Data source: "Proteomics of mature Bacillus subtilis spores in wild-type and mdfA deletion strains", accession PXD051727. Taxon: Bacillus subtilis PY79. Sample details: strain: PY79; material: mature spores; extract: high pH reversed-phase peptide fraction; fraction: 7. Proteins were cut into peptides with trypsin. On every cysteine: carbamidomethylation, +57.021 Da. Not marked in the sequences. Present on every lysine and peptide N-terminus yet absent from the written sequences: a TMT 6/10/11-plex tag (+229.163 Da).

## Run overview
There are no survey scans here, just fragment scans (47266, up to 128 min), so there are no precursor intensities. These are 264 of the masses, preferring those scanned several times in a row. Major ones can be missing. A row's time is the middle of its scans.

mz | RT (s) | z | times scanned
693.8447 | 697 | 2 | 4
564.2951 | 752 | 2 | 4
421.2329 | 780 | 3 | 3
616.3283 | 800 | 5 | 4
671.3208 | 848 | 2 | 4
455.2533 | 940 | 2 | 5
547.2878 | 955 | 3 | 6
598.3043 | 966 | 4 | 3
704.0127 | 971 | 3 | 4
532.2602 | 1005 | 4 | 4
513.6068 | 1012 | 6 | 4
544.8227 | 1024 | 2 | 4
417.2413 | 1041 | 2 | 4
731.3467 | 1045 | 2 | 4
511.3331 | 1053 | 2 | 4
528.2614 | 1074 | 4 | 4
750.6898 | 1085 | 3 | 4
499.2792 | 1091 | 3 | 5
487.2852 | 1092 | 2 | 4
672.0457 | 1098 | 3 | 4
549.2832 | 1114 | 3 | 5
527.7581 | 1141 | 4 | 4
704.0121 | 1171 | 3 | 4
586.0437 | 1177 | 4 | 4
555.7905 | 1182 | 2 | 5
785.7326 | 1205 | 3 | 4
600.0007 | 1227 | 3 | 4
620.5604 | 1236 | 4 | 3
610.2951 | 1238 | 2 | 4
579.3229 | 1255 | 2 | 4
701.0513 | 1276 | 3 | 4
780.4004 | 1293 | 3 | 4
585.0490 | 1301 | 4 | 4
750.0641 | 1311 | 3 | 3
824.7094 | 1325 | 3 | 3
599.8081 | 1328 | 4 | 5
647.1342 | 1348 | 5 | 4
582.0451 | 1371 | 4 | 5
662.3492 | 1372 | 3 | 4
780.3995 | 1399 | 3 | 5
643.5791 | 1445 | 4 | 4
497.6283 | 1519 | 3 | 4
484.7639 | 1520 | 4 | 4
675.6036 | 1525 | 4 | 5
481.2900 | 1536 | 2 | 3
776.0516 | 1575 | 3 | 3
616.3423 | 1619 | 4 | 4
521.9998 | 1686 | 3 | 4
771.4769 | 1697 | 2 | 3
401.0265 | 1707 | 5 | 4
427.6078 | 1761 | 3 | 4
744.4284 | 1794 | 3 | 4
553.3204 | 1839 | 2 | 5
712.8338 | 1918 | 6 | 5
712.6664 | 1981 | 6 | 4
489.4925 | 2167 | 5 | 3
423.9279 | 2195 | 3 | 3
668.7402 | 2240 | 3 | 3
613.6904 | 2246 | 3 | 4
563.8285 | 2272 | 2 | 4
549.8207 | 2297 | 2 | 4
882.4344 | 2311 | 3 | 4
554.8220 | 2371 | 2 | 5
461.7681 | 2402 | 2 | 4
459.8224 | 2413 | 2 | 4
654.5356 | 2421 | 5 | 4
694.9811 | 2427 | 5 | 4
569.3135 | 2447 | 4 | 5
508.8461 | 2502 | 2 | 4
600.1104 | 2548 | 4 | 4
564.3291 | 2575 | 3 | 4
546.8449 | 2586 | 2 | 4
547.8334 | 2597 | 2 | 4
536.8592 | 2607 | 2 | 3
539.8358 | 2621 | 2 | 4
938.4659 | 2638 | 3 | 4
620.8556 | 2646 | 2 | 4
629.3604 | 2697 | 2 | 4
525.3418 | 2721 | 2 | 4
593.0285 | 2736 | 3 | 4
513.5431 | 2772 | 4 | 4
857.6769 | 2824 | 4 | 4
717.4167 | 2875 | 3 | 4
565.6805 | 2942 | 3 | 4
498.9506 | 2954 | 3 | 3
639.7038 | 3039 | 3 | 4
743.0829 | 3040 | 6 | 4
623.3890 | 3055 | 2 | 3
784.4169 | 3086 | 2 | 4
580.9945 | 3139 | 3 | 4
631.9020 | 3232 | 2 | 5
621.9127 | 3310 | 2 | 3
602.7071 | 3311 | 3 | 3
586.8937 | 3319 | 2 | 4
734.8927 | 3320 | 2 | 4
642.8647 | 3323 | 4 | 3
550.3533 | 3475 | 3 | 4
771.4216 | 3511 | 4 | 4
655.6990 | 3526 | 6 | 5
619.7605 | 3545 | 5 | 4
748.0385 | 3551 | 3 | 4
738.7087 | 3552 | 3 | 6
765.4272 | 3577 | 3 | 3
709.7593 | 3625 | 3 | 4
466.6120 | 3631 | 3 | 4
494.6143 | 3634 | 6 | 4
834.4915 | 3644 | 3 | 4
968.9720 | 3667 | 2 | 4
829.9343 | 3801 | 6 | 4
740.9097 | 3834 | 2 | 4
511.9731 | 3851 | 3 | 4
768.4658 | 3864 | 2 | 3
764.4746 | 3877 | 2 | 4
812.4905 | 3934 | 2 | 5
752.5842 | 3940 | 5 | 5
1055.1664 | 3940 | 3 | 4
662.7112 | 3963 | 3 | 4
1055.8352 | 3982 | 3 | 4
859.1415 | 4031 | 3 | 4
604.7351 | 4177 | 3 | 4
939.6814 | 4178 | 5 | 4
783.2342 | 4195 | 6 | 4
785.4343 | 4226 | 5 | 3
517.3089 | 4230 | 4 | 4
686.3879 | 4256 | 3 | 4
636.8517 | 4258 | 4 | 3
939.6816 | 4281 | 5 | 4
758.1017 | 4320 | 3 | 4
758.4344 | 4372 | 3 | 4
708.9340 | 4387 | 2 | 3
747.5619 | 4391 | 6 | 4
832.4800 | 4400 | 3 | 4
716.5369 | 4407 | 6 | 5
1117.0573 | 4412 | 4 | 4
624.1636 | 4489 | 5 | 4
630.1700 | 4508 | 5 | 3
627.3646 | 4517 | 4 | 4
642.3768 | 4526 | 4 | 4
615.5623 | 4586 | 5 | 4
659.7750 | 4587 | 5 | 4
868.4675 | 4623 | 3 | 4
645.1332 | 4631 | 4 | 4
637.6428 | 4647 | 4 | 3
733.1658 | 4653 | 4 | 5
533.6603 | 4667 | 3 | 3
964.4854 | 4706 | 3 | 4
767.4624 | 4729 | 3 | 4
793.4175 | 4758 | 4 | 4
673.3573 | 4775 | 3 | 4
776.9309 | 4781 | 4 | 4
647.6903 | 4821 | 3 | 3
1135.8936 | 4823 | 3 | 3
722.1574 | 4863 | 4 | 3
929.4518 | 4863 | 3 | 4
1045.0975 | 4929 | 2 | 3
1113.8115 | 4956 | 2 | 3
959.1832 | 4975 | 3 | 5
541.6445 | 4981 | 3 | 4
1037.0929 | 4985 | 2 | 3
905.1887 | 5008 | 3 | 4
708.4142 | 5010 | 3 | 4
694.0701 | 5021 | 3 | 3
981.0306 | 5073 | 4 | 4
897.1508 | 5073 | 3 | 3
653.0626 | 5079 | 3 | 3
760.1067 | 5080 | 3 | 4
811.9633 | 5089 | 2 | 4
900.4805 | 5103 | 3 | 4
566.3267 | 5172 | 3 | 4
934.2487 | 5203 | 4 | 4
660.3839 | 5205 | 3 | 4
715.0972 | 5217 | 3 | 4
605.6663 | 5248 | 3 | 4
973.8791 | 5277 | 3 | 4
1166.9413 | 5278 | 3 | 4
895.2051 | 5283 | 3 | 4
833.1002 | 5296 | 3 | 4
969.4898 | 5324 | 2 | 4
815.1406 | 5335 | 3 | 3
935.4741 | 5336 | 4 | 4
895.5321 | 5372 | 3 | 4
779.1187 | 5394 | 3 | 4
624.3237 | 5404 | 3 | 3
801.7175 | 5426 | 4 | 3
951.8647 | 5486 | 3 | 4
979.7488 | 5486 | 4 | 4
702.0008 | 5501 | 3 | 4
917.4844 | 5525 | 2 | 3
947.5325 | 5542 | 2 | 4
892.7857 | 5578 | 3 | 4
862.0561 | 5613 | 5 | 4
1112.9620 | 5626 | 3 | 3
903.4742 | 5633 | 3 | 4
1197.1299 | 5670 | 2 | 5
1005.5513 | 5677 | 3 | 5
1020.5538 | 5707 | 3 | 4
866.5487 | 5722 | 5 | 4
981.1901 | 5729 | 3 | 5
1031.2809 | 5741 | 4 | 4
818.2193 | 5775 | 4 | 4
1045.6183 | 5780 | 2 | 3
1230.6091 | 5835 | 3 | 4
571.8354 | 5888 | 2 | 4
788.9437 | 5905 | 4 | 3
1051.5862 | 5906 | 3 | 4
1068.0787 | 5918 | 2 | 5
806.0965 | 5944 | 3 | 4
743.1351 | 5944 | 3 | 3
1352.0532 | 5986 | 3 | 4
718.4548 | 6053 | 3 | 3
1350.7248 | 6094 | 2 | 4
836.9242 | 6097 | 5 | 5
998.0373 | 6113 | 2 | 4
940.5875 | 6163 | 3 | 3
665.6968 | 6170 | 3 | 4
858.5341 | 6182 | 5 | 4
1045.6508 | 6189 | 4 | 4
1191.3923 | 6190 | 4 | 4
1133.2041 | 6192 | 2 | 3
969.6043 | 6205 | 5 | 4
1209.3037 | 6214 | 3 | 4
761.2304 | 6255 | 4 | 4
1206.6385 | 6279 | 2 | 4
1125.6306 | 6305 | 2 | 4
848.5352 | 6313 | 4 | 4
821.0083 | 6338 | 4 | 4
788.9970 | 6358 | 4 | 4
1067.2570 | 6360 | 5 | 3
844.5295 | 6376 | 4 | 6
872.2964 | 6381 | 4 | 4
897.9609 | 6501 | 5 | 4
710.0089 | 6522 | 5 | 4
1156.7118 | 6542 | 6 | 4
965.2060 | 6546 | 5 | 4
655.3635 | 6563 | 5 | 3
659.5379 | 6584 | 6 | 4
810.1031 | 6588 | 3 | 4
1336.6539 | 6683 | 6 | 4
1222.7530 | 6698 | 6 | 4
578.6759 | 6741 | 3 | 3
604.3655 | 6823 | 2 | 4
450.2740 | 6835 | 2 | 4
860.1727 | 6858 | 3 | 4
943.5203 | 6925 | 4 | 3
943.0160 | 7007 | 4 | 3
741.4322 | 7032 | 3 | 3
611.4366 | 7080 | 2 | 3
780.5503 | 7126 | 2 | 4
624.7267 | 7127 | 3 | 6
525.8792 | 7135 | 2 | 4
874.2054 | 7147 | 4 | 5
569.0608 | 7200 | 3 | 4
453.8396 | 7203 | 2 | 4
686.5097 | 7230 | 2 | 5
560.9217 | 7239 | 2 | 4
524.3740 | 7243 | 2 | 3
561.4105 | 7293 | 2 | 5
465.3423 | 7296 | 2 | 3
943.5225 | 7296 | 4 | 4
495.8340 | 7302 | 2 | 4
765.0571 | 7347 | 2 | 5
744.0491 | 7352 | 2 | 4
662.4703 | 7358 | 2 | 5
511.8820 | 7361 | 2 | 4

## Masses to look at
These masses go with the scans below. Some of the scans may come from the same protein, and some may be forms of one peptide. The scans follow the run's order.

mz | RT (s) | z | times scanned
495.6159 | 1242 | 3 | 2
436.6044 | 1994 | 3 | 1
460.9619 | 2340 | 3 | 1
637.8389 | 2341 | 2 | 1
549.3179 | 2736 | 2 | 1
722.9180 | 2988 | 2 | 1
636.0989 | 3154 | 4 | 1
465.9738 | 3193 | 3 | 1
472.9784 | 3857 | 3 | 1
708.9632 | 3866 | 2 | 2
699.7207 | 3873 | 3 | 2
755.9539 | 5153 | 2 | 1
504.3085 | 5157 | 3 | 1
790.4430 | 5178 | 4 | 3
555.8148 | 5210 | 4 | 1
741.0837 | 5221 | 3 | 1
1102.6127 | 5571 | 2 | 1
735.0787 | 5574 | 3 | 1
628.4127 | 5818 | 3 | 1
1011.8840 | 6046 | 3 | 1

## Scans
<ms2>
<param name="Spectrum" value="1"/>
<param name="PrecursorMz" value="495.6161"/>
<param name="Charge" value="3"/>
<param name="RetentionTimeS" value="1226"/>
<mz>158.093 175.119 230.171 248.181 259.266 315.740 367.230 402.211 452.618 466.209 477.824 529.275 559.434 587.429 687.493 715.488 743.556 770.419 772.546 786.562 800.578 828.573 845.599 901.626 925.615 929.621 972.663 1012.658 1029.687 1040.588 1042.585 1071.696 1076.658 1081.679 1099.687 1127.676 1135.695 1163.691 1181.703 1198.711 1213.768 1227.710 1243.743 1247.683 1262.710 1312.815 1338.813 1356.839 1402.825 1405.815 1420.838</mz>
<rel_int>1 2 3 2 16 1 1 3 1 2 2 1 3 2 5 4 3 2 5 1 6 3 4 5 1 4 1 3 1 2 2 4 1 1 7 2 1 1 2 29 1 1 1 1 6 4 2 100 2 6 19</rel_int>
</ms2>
Candidate: KQITM[Oxidation]SM[Oxidation]R
Match confidence: 0.90
Other candidates: none
Source protein: Sensor histidine kinase MalK (malK, O05250)
Peaks accounted for:
y1-NH3	158.093
y1	175.119
intact tag	230.171
a1	559.434
b1	587.429
a2	687.493
b2	715.488
a3	800.578
b3	828.573
a4	901.626
b4	929.621
b5-CH4SO	1012.658
b5	1076.658
b6-CH4SO	1099.687
a6	1135.695
b6	1163.691

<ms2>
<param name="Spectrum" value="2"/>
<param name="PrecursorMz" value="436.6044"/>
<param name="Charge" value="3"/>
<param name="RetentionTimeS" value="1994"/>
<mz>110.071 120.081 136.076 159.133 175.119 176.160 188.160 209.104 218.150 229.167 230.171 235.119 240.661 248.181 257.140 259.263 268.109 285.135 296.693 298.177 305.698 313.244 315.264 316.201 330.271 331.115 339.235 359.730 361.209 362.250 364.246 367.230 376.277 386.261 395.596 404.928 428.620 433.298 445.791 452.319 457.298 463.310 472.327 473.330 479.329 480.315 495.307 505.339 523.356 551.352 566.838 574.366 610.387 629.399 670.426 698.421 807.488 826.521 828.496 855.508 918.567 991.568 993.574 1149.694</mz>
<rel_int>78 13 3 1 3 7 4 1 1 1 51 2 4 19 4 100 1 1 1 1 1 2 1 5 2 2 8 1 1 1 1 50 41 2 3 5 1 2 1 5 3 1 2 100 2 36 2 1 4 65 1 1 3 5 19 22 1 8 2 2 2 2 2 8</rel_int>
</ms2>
Candidate: HIAFHPK
Match confidence: 0.99
Other candidates: none
Source protein: 6-phosphogluconolactonase (pgl, O34499)
Peaks accounted for:
immonium H	110.071
immonium F	120.081
intact tag	230.171
int HP	235.119
b2^2	240.661
int FH-CO	257.140
int FH	285.135
y3^2	305.698
a1	339.235
b1	367.230
y1	376.277
a2	452.319
y2	473.330
b2	480.315
a3	523.356
b3	551.352
y3	610.387
a4	670.426
b4	698.421
y5	828.496

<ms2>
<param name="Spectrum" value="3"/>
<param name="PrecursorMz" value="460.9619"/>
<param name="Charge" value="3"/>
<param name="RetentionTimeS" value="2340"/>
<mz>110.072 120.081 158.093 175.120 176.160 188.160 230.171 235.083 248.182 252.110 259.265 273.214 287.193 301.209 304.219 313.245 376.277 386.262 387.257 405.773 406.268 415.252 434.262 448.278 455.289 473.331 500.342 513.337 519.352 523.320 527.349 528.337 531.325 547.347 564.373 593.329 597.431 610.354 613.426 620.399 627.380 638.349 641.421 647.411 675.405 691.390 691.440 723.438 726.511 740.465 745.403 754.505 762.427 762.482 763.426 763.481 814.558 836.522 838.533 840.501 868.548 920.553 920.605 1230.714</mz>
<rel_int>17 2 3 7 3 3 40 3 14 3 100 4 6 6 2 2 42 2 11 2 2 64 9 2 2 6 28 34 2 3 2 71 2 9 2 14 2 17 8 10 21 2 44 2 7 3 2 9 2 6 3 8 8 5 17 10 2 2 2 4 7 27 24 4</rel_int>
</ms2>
Candidate: GQILINHK
Match confidence: 0.99
Other candidates: none
Source protein: Cell division ATP-binding protein FtsE (ftsE, O34814)
Peaks accounted for:
immonium H	110.072
intact tag	230.171
int NH	252.110
b1	287.193
y1	376.277
a2	387.257
b2	415.252
precursor-NH3^3	455.289
a3	500.342
y2	513.337
b3	528.337
y3-NH3	610.354
a4	613.426
y3	627.380
b4	641.421
y4-NH3	723.438
a5	726.511
y4	740.465
b5	754.505
y5-NH3	836.522
b6	868.548

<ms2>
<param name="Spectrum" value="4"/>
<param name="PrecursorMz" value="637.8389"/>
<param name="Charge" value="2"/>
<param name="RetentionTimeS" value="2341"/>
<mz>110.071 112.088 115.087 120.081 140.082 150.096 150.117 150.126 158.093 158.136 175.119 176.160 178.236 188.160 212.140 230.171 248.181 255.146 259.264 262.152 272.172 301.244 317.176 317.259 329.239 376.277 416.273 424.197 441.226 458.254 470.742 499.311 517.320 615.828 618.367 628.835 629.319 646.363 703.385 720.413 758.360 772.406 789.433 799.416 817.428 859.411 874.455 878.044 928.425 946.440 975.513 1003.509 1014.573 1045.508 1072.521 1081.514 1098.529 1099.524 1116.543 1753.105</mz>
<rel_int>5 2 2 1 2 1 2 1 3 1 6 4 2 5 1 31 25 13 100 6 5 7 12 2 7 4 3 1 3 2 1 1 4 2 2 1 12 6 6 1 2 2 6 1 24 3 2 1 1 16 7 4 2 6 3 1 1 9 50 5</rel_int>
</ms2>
Candidate: VSTEGNWPR
Match confidence: 0.99
Other candidates: none
Source protein: 6-phosphogluconolactonase (pgl, O34499)
Peaks accounted for:
immonium R-NH3	112.088
y1-NH3	158.093
y1	175.119
intact tag	230.171
y2-NH3	255.146
y2	272.172
a1	301.244
b1	329.239
b2	416.273
y3-NH3	441.226
y3	458.254
b3-H2O	499.311
b3	517.320
a4	618.367
precursor-H2O^2	628.835
y5	629.319
b4	646.363
b5	703.385
y6	758.360
a6	789.433
b6-H2O	799.416
b6	817.428
y7	859.411
y8-H2O	928.425
y8	946.440
a7	975.513
b7	1003.509

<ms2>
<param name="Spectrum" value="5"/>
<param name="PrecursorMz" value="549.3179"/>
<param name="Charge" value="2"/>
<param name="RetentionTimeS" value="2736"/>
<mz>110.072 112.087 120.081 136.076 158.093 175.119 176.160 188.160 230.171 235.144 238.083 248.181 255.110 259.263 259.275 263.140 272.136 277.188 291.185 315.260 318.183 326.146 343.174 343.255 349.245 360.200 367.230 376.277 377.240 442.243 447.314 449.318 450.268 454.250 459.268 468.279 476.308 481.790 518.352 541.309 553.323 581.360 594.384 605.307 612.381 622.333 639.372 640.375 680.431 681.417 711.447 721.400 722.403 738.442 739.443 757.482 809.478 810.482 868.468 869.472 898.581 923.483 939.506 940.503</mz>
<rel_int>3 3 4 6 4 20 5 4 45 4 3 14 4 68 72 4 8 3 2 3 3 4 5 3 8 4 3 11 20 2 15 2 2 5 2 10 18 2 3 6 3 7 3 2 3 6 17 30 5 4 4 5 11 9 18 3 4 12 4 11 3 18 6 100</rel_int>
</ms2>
Candidate: FVYVANR
Match confidence: 0.99
Other candidates: none
Source protein: 6-phosphogluconolactonase (pgl, O34499)
Peaks accounted for:
immonium R-NH3	112.087
immonium F	120.081
immonium Y	136.076
y1-NH3	158.093
y1	175.119
intact tag	230.171
y2-NH3	272.136
y3-NH3	343.174
a1	349.245
y3	360.200
b1	377.240
y4-NH3	442.243
y4	459.268
b2	476.308
y5-NH3	605.307
y5	622.333
b3	639.372
y6	721.400
b4	738.442
b5	809.478

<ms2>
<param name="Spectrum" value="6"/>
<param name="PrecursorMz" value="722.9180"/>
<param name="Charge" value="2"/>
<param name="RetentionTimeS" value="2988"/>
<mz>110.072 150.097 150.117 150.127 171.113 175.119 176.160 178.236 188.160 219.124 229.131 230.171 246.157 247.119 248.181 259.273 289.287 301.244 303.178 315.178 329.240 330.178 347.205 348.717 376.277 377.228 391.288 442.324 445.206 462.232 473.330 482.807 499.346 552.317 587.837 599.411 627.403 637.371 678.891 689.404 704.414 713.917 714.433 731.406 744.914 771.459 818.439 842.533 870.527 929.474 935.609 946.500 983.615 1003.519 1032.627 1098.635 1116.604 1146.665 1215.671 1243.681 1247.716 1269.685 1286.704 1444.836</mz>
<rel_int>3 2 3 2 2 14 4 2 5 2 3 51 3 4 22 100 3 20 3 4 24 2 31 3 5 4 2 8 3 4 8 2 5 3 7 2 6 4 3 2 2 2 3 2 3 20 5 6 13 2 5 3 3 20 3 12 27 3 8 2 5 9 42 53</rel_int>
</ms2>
Candidate: VIGQSGVLDTAR
Match confidence: 0.99
Other candidates: none
Source protein: Malate dehydrogenase (mdh, P49814)
Peaks accounted for:
y1	175.119
y2-NH3	229.131
intact tag	230.171
y2	246.157
a1	301.244
b1	329.240
y3-NH3	330.178
y3	347.205
b2	442.324
y4-NH3	445.206
y4	462.232
b3	499.346
a4	599.411
b4	627.403
precursor-H2O^2	713.917
b5	714.433
y7	731.406
b6	771.459
y8	818.439
a7	842.533
b7	870.527
y9-NH3	929.474
y9	946.500
b8	983.615
y10	1003.519
b9	1098.635
y11	1116.604
precursor	1444.836

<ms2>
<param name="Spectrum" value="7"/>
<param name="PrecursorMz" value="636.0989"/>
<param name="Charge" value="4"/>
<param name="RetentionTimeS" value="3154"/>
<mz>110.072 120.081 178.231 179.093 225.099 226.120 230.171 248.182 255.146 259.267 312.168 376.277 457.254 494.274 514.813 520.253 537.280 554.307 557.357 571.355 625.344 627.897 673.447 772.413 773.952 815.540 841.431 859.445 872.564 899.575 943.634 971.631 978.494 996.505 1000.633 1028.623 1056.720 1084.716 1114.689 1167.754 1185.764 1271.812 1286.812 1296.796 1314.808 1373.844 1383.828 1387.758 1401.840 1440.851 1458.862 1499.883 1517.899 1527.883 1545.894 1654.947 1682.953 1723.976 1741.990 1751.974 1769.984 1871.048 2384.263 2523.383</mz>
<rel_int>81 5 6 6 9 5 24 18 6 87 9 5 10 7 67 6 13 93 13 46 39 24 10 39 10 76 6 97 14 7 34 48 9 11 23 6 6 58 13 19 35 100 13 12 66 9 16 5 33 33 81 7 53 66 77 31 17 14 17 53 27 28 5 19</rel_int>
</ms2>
Candidate: LKDGVLTESGSHSFAPGAGPR
Match confidence: 0.99
Other candidates: none
Source protein: 6-phosphogluconolactonase (pgl, O34499)
Peaks accounted for:
immonium H	110.072
immonium F	120.081
int SH	225.099
int APG	226.120
intact tag	230.171
y2-NH3	255.146
y3-NH3	312.168
y5	457.254
y6-NH3	537.280
y6	554.307
y7	625.344
y8	772.413
b3	815.540
y9-H2O	841.431
y9	859.445
b4	872.564
a5	943.634
b5	971.631
y10-H2O	978.494
y10	996.505
a6	1056.720
b6	1084.716
b7-H2O	1167.754
b7	1185.764
a8	1286.812
b8-H2O	1296.796
b8	1314.808
a9	1373.844
b9-H2O	1383.828
b9	1401.840
b10-H2O	1440.851
b10	1458.862
a11	1517.899
b11-H2O	1527.883
b11	1545.894
a12	1654.947
b12	1682.953
a13	1741.990
b13-H2O	1751.974
b13	1769.984

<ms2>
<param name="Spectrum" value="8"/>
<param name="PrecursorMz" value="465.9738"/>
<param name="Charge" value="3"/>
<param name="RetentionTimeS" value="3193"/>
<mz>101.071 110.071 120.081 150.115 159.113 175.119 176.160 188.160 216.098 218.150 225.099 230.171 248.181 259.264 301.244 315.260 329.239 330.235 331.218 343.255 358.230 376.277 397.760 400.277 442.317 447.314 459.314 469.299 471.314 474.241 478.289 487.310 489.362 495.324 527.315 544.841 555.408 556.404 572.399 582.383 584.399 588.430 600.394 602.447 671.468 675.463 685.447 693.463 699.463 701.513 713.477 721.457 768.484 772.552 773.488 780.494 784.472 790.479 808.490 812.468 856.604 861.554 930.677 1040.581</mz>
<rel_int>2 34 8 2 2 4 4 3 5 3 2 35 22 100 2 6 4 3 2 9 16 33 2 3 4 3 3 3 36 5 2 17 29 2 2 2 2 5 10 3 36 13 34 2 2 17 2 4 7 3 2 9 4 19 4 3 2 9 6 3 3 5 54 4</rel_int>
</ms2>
Candidate: QLIHSVLK
Match confidence: 0.99
Other candidates: none
Source protein: Uncharacterized protein YjaU (yjaU, O35001)
Peaks accounted for:
immonium Q	101.071
immonium H	110.071
intact tag	230.171
a1	330.235
b1	358.230
y1	376.277
y5-H2O^2	397.760
b2	471.314
y2	489.362
a3	556.404
b3	584.399
y3	588.430
y4	675.463
a4	693.463
b4	721.457
a5	780.494
b5-H2O	790.479
b5	808.490

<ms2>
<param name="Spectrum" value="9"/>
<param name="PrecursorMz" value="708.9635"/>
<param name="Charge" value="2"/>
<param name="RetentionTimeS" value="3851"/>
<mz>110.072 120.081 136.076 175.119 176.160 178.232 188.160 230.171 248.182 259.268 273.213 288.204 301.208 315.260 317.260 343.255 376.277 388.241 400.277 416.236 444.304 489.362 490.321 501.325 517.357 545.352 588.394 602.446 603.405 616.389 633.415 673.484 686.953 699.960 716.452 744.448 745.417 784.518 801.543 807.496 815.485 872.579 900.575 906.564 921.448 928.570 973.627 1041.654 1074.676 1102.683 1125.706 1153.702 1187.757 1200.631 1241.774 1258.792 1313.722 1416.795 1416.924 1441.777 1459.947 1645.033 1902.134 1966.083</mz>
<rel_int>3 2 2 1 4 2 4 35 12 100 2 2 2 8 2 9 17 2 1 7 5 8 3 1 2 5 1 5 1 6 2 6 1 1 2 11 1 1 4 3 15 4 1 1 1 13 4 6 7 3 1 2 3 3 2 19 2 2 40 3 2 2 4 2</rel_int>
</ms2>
Candidate: LTTAQALIK
Match confidence: 0.99
Other candidates: none
Source protein: 3D-(3,5/4)-trihydroxycyclohexane-1,2-dione hydrolase (iolD, P42415)
Peaks accounted for:
intact tag	230.171
a1	315.260
b1	343.255
y1	376.277
b2	444.304
y2	489.362
a3	517.357
b3	545.352
a4	588.394
y3	602.446
b4	616.389
y4	673.484
precursor-H2O^2	699.960
a5	716.452
b5	744.448
y5-NH3	784.518
y5	801.543
b6	815.485
y6	872.579
a7	900.575
b7	928.570
y7	973.627
b8	1041.654
y8	1074.676
precursor	1416.924

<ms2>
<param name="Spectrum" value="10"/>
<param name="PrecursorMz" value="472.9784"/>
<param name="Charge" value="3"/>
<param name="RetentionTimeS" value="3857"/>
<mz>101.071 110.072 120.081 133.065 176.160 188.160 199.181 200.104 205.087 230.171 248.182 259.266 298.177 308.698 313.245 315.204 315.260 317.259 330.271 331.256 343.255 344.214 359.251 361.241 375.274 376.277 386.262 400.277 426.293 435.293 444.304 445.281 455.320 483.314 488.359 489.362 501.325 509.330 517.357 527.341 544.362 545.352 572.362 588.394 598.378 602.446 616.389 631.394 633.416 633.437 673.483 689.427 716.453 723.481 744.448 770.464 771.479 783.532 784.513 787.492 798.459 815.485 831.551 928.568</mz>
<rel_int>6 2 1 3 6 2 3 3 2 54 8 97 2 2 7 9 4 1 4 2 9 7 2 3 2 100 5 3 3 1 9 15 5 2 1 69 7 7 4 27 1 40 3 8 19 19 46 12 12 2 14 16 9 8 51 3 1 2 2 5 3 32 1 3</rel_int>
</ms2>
The same neutral mass as scan 9, in a different charge state and at about the same time. Shared peaks include that scan's b4, b5, b6, b7, y1, y2, y3 and y4.
Candidate: LTTAQALIK
Match confidence: 0.99
Other candidates: none
Source protein: 3D-(3,5/4)-trihydroxycyclohexane-1,2-dione hydrolase (iolD, P42415)
Peaks accounted for:
immonium Q	101.071
int AQ	200.104
intact tag	230.171
a1	315.260
b1	343.255
y1-NH3	359.251
y1	376.277
b2-H2O	426.293
b2	444.304
y2	489.362
a3	517.357
b3-H2O	527.341
b3	545.352
a4	588.394
b4-H2O	598.378
y3	602.446
b4	616.389
y4	673.483
a5	716.453
b5	744.448
y5-NH3	784.513
a6	787.492
b6-NH3	798.459
b6	815.485
b7	928.568

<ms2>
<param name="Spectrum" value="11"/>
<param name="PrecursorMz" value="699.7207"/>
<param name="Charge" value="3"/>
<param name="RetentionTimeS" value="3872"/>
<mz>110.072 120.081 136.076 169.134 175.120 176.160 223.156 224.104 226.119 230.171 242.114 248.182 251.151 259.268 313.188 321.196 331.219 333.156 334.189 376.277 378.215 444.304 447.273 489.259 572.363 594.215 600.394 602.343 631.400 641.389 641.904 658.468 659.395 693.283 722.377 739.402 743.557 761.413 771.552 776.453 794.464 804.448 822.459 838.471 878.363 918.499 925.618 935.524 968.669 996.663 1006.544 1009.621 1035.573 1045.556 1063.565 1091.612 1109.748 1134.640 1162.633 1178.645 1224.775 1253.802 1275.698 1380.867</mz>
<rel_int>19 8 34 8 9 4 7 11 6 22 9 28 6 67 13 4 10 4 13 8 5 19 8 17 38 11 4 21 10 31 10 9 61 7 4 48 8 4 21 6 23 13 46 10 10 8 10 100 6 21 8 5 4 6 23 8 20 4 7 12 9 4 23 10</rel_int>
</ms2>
Candidate: TIQSYPSGVPVHIWQR
Match confidence: 0.99
Other candidates: none
Source protein: Uncharacterized protein YjaU (yjaU, O35001)
Peaks accounted for:
immonium H	110.072
immonium Y	136.076
y1	175.120
int HI-CO	223.156
int PSG-H2O	224.104
intact tag	230.171
int PSG	242.114
int HI	251.151
b1	331.219
int PVH	334.189
b2	444.304
int PVHI	447.273
y3	489.259
b3	572.363
y4	602.343
a4	631.400
b4-H2O	641.389
b4	659.395
y5-NH3	722.377
y5	739.402
int PVHIWQ	761.413
a5	794.464
b5-H2O	804.448
b5	822.459
y6	838.471
y7-NH3	918.499
y7	935.524
b7	1006.544
a8	1035.573
b8-H2O	1045.556
b8	1063.565
y9	1091.612
a9	1134.640
b9	1162.633
y10	1178.645
y11	1275.698

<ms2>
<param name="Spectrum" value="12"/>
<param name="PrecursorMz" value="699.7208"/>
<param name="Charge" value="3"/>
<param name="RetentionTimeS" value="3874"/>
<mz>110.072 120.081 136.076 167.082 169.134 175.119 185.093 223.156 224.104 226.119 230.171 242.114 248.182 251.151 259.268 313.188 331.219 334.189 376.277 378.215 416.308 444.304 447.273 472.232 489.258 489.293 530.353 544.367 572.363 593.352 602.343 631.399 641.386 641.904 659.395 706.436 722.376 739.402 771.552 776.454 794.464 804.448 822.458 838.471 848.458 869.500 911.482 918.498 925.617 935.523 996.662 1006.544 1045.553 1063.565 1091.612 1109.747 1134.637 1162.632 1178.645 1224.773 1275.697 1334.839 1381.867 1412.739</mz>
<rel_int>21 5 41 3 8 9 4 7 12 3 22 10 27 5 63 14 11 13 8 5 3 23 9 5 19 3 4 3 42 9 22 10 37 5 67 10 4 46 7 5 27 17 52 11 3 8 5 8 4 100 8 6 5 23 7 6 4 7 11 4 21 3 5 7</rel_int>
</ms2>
The same precursor as scan 11 and at about the same time. Recurring here: scan 11's y3, y4, y5, y6, y7, y9, y10 and y11.
Candidate: TIQSYPSGVPVHIWQR
Match confidence: 0.99
Other candidates: none
Source protein: Uncharacterized protein YjaU (yjaU, O35001)
Peaks accounted for:
immonium H	110.072
immonium Y	136.076
int PS-H2O	167.082
y1	175.119
int PS	185.093
int HI-CO	223.156
int PSG-H2O	224.104
intact tag	230.171
int PSG	242.114
int HI	251.151
b1	331.219
int PVH	334.189
a2	416.308
b2	444.304
int PVHI	447.273
y3-NH3	472.232
y3	489.258
a3	544.367
b3	572.363
y4	602.343
a4	631.399
b4-H2O	641.386
b4	659.395
y5-NH3	722.376
y5	739.402
a5	794.464
b5-H2O	804.448
b5	822.458
y6	838.471
y7-NH3	918.498
y7	935.523
b7	1006.544
b8-H2O	1045.553
b8	1063.565
y9	1091.612
a9	1134.637
b9	1162.632
y10	1178.645
y11	1275.697

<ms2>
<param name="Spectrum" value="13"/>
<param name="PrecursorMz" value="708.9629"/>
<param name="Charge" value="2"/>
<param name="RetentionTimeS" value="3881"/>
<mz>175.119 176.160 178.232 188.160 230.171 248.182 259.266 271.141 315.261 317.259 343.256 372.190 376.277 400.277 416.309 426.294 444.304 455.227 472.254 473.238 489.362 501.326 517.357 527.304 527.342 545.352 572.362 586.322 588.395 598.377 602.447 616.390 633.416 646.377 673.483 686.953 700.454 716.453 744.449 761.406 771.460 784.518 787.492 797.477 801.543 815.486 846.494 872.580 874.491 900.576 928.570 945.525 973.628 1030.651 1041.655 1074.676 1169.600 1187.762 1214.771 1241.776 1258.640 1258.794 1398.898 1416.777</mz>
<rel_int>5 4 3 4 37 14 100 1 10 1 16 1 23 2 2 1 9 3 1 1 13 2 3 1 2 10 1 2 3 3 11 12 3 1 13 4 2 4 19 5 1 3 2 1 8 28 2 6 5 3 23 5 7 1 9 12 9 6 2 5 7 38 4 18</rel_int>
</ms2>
The same precursor as scan 9. Shared peaks include that scan's y1, y2, y3, y4, y5, y6, y7 and y8.
Candidate: LTTAQALIK
Match confidence: 0.99
Other candidates: none
Source protein: 3D-(3,5/4)-trihydroxycyclohexane-1,2-dione hydrolase (iolD, P42415)
Peaks accounted for:
intact tag	230.171
int AQA	271.141
a1	315.261
b1	343.256
int TAQA	372.190
y1	376.277
a2	416.309
b2-H2O	426.294
b2	444.304
y2	489.362
a3	517.357
b3-H2O	527.342
b3	545.352
a4	588.395
b4-H2O	598.377
y3	602.447
b4	616.390
y4	673.483
precursor-NH3^2	700.454
a5	716.453
b5	744.449
y5-NH3	784.518
a6	787.492
b6-H2O	797.477
y5	801.543
b6	815.486
y6	872.580
a7	900.576
b7	928.570
y7	973.628
b8	1041.655
y8	1074.676

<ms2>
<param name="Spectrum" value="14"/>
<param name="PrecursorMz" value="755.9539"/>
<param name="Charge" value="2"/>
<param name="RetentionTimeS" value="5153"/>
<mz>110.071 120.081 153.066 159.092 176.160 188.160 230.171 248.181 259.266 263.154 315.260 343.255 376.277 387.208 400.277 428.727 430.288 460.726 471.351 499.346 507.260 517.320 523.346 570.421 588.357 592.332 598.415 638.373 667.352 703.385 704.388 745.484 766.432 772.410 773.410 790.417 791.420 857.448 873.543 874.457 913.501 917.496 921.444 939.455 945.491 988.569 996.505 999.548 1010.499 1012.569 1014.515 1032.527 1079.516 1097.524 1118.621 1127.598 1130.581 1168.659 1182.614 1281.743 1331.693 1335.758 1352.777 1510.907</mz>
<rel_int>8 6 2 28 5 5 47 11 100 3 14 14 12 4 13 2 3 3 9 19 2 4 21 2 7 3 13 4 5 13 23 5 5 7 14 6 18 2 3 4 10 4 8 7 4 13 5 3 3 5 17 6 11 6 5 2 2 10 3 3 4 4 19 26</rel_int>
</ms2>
Candidate: IGVVFQDFK
Match confidence: 0.99
Other candidates: none
Source protein: Cell division ATP-binding protein FtsE (ftsE, O34814)
Peaks accounted for:
immonium F	120.081
intact tag	230.171
a1	315.260
b1	343.255
y1	376.277
b2	400.277
a3	471.351
b3	499.346
y2	523.346
a4	570.421
b4	598.415
y3	638.373
b5	745.484
y4	766.432
b6	873.543
y5	913.501
b7	988.569
y6	1012.569
b8-NH3	1118.621
y8	1168.659
precursor	1510.907

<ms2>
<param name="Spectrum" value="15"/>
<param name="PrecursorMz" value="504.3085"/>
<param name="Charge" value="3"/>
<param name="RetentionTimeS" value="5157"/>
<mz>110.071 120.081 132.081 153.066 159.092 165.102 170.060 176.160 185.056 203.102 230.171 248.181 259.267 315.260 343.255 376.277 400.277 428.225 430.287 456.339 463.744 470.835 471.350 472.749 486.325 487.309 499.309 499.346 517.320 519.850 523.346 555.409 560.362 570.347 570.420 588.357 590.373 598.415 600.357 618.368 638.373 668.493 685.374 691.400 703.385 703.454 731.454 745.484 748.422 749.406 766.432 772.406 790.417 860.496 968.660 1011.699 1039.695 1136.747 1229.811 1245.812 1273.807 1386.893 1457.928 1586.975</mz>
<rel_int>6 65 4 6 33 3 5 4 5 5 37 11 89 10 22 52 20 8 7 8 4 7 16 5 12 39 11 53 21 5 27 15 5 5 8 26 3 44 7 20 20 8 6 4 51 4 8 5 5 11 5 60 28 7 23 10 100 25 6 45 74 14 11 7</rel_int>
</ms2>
The same neutral mass as scan 14, in a different charge state and at about the same time. Shared peaks include scan 14's b2, b3, b4, b5, y1, y2, y3 and y4.
Candidate: IGVVFQDFK
Match confidence: 0.90
Other candidates: none
Source protein: Cell division ATP-binding protein FtsE (ftsE, O34814)
Peaks accounted for:
immonium F	120.081
intact tag	230.171
a1	315.260
b1	343.255
y1	376.277
b2	400.277
a3	471.350
b3	499.346
y2	523.346
a4	570.420
b4	598.415
y3	638.373
b5	745.484
y4-H2O	748.422
y4-NH3	749.406
y4	766.432

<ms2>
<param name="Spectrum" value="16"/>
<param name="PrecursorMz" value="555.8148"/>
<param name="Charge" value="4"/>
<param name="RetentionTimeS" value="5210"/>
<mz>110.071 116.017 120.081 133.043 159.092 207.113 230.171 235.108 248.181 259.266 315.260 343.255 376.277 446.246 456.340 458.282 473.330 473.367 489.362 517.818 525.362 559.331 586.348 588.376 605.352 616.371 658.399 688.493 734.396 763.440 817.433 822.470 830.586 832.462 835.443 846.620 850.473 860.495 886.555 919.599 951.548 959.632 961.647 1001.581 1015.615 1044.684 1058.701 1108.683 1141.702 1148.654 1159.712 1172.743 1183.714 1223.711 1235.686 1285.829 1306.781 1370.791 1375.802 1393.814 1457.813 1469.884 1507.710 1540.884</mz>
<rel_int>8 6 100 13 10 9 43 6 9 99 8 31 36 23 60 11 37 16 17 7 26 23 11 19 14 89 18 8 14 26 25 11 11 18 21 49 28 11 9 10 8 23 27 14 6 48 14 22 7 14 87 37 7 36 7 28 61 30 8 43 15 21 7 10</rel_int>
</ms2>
Candidate: LLCFSFDM[Oxidation]DKLK
Match confidence: 0.99
Other candidates: none
Source protein: 5-amino-6-(5-phospho-D-ribitylamino)uracil phosphatase YwtE (ywtE, P96741)
Peaks accounted for:
immonium F	120.081
immonium C(cam)	133.043
intact tag	230.171
a1	315.260
b1	343.255
y1	376.277
b2	456.340
y2	489.362
a3	588.376
b3	616.371
b4	763.440
b5-H2O	832.462
y3	846.620
b5	850.473
y4	961.647
y5-CH4SO	1044.684
y5	1108.683
y6-CH4SO	1159.712
y6	1223.711
y7-CH4SO	1306.781
y7	1370.791
y8-CH4SO	1393.814
y8	1457.813
y9-CH4SO	1540.884

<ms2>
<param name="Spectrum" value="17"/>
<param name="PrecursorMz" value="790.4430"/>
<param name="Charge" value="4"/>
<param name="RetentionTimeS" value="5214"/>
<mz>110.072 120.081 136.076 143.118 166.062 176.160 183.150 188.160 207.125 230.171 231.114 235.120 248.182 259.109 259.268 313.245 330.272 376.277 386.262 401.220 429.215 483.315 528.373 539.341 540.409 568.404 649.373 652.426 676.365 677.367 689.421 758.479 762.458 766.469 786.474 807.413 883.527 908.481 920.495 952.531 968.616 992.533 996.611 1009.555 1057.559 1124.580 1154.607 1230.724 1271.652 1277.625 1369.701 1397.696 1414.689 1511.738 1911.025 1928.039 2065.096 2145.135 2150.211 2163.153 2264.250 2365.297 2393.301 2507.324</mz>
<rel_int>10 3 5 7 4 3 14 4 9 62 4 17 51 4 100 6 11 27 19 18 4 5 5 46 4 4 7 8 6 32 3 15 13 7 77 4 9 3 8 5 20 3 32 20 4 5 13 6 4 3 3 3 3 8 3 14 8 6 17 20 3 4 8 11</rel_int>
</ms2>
Candidate: Q[Ammonia-loss]FGIKPIPHIESVFDGGENIYK
Match confidence: 0.30
Other candidates: none of these 0.70
Source protein: 5-amino-6-(5-phospho-D-ribitylamino)uracil phosphatase YwtE (ywtE, P96741), if the peptide is right
Peaks accounted for:
immonium H	110.072
immonium F	120.081
immonium Y	136.076
intact tag	230.171
y1	376.277
int GIK	528.373
y2	539.341
int IKP	568.404
y3	652.426
y4	766.469
y6	952.531
y7-NH3	992.533
y7	1009.555
y8	1124.580
y9	1271.652
b15	2150.211
b17	2264.250
a18	2365.297
b18	2393.301
b19	2507.324

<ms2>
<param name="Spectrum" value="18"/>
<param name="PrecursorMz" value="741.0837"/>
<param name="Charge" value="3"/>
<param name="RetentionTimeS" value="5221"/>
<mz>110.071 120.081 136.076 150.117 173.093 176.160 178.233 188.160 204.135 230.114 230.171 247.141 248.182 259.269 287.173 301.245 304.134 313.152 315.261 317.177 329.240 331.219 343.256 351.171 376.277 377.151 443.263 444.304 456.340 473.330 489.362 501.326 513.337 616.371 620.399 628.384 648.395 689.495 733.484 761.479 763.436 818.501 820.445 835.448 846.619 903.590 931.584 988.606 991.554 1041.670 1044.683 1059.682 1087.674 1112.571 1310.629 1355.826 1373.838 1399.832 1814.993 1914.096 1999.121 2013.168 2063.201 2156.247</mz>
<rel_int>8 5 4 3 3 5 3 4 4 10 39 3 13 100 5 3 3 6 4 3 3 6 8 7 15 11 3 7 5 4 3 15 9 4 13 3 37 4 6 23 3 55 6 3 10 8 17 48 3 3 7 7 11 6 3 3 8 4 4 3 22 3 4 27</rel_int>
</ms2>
Candidate: LLCFSFDM[Oxidation]DKLK via the M+1 peak
Match confidence: 0.90
Other candidates: none
Source protein: 5-amino-6-(5-phospho-D-ribitylamino)uracil phosphatase YwtE (ywtE, P96741)
Peaks accounted for:
immonium F	120.081
intact tag	230.171
a1	315.261
b1	343.256
y1	376.277
b2	456.340
y2	489.362
b3	616.371
b4	763.436
y3	846.619
y5-CH4SO	1044.683
b7	1112.571
b9-CH4SO	1310.629

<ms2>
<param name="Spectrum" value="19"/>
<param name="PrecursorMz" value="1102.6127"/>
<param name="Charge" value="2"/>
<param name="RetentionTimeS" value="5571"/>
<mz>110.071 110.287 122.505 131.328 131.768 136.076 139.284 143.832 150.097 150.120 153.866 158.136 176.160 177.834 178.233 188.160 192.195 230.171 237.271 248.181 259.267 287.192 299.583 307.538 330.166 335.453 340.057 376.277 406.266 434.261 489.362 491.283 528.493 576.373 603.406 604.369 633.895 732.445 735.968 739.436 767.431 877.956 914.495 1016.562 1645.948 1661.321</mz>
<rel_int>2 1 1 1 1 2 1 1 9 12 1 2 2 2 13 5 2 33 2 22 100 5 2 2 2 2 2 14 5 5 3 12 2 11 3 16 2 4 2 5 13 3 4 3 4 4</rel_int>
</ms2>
Candidate: GFGLYFTQQSIENLK via the M+1 peak
Match confidence: 0.98
Other candidates: none
Source protein: Sensor histidine kinase MalK (malK, O05250)
Peaks accounted for:
immonium Y	136.076
intact tag	230.171
b1	287.192
int SIE	330.166
y1	376.277
a2	406.266
b2	434.261
y2	489.362
b3	491.283
a4	576.373
y3	603.406
b4	604.369
y4	732.445
a5	739.436
b5	767.431
b6	914.495

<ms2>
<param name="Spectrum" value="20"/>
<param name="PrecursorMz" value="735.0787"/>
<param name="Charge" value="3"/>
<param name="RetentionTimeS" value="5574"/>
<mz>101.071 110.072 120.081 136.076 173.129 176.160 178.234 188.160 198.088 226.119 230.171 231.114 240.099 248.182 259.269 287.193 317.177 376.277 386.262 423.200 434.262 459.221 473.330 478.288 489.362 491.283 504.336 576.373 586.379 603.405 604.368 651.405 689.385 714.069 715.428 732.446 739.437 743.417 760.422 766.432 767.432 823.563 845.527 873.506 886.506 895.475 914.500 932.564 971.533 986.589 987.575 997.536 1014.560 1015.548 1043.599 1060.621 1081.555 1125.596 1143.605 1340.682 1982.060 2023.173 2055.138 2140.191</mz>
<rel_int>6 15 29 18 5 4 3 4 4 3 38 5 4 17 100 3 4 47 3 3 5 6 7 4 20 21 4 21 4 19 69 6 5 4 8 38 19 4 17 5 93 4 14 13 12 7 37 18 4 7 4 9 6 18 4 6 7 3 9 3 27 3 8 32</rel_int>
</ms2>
Candidate: GFGLYFTQQSIENLK
Match confidence: 0.99
Other candidates: none
Source protein: Sensor histidine kinase MalK (malK, O05250)
Peaks accounted for:
immonium Q	101.071
immonium F	120.081
immonium Y	136.076
intact tag	230.171
b1	287.193
y1	376.277
b2	434.262
y2	489.362
b3	491.283
a4	576.373
y3-NH3	586.379
y3	603.405
b4	604.368
y4-NH3	715.428
y4	732.446
a5	739.437
b5	767.432
y5	845.527
a6	886.506
b6	914.500
y6	932.564
b7-H2O	997.536
b7	1015.548
y7-NH3	1043.599
y7	1060.621
b8-H2O	1125.596
b8	1143.605
b10-H2O	1340.682

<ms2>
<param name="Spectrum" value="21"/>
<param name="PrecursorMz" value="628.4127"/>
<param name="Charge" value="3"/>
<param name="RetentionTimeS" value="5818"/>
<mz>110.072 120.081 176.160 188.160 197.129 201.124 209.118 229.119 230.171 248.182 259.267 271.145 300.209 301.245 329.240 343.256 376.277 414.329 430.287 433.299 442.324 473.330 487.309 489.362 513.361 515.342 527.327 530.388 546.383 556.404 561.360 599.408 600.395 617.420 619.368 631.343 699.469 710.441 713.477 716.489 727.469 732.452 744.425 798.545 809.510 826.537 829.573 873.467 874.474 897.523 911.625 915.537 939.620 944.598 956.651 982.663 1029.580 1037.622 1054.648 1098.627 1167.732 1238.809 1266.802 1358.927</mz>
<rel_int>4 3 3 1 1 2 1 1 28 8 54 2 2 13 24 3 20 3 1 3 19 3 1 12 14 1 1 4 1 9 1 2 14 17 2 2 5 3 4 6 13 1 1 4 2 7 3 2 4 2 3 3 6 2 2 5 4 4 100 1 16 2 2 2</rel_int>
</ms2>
Candidate: RVLEVLDLVQLK
Match confidence: 0.90
Other candidates: none
Source protein: Cell division ATP-binding protein FtsE (ftsE, O34814)
Peaks accounted for:
int EV-CO	201.124
int EV	229.119
intact tag	230.171
y1	376.277
y2	489.362
y3-H2O	599.408
y3-NH3	600.395
y3	617.420
y4-NH3	699.469
b4-NH3	710.441
y4	716.489
b4	727.469
a5	798.545
b5-NH3	809.510
b5	826.537
y5	829.573
a6	911.625
b6	939.620
y6	944.598
b7-NH3	1037.622
b7	1054.648
b8	1167.732
a9	1238.809
b9	1266.802

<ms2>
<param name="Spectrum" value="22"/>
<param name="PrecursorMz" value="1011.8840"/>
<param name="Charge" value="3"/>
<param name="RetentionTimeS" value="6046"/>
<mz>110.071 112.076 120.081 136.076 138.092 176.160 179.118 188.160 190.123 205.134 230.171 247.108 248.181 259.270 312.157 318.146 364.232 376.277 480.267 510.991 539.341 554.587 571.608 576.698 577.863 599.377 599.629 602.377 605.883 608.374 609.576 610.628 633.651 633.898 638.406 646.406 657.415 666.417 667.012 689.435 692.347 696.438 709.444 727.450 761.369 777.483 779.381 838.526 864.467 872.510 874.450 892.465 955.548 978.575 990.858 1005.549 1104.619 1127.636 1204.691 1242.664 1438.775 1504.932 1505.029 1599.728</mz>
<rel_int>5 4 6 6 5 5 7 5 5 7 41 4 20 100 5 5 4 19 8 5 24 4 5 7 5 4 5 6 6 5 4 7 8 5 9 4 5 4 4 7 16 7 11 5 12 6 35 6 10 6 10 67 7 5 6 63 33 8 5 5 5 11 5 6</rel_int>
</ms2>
Candidate: YSPDSIIVVLTNPVDAM[Oxidation]TYAVYK
Match confidence: 0.99
Other candidates: none
Source protein: Malate dehydrogenase (mdh, P49814)
Peaks accounted for:
immonium Y	136.076
intact tag	230.171
int PVD	312.157
y1	376.277
b2	480.267
y2	539.341
y3	638.406
b4	692.347
y4	709.444
b5-H2O	761.369
b5	779.381
a6	864.467
y5	872.510
b6-H2O	874.450
b6	892.465
y6-H2O	955.548
b7	1005.549
b8	1104.619
y8-CH4SO	1127.636
y9-CH4SO	1242.664
y11-CH4SO	1438.775

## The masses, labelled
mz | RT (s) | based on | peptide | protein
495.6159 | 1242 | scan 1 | KQITM[Oxidation]SM[Oxidation]R | malK
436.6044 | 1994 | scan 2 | HIAFHPK | pgl
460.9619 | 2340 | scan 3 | GQILINHK | ftsE
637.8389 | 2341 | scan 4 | VSTEGNWPR | pgl
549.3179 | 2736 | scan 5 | FVYVANR | pgl
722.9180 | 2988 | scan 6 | VIGQSGVLDTAR | mdh
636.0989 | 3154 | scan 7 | LKDGVLTESGSHSFAPGAGPR | pgl
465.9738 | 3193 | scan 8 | QLIHSVLK | yjaU
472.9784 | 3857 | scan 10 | LTTAQALIK | iolD
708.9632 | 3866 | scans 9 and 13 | LTTAQALIK | iolD
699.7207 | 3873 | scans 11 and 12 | TIQSYPSGVPVHIWQR | yjaU
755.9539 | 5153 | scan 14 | IGVVFQDFK | ftsE
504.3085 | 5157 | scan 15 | IGVVFQDFK | ftsE
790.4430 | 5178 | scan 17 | Q[Ammonia-loss]FGIKPIPHIESVFDGGENIYK (only a guess) | ywtE, if the peptide is right
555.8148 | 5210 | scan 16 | LLCFSFDM[Oxidation]DKLK | ywtE
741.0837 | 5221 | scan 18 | LLCFSFDM[Oxidation]DKLK via the M+1 peak | ywtE
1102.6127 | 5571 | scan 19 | GFGLYFTQQSIENLK via the M+1 peak | malK
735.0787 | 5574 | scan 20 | GFGLYFTQQSIENLK | malK
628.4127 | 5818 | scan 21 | RVLEVLDLVQLK | ftsE
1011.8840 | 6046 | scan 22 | YSPDSIIVVLTNPVDAM[Oxidation]TYAVYK | mdh

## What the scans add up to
- Scans 1, 19 and 20: 2 peptides of Sensor histidine kinase MalK (malK, O05250). These scans cover residues 445-452 and 490-504 of its 533 residues.
- Scans 2, 4, 5 and 7: 4 peptides of 6-phosphogluconolactonase (pgl, O34499). These scans cover residues 175-202, 258-264 and 287-295 of its 349 residues.
- Scans 3, 14, 15 and 21: 3 peptides of Cell division ATP-binding protein FtsE (ftsE, O34814). These scans cover residues 57-64, 81-89 and 117-128 of its 228 residues.
- Scans 6 and 22: 2 peptides of Malate dehydrogenase (mdh, P49814). These scans cover residues 114-136 and 145-156 of its 312 residues.
- Scans 8, 11 and 12: 2 peptides of Uncharacterized protein YjaU (yjaU, O35001). These scans cover residues 86-93 and 175-190 of its 244 residues.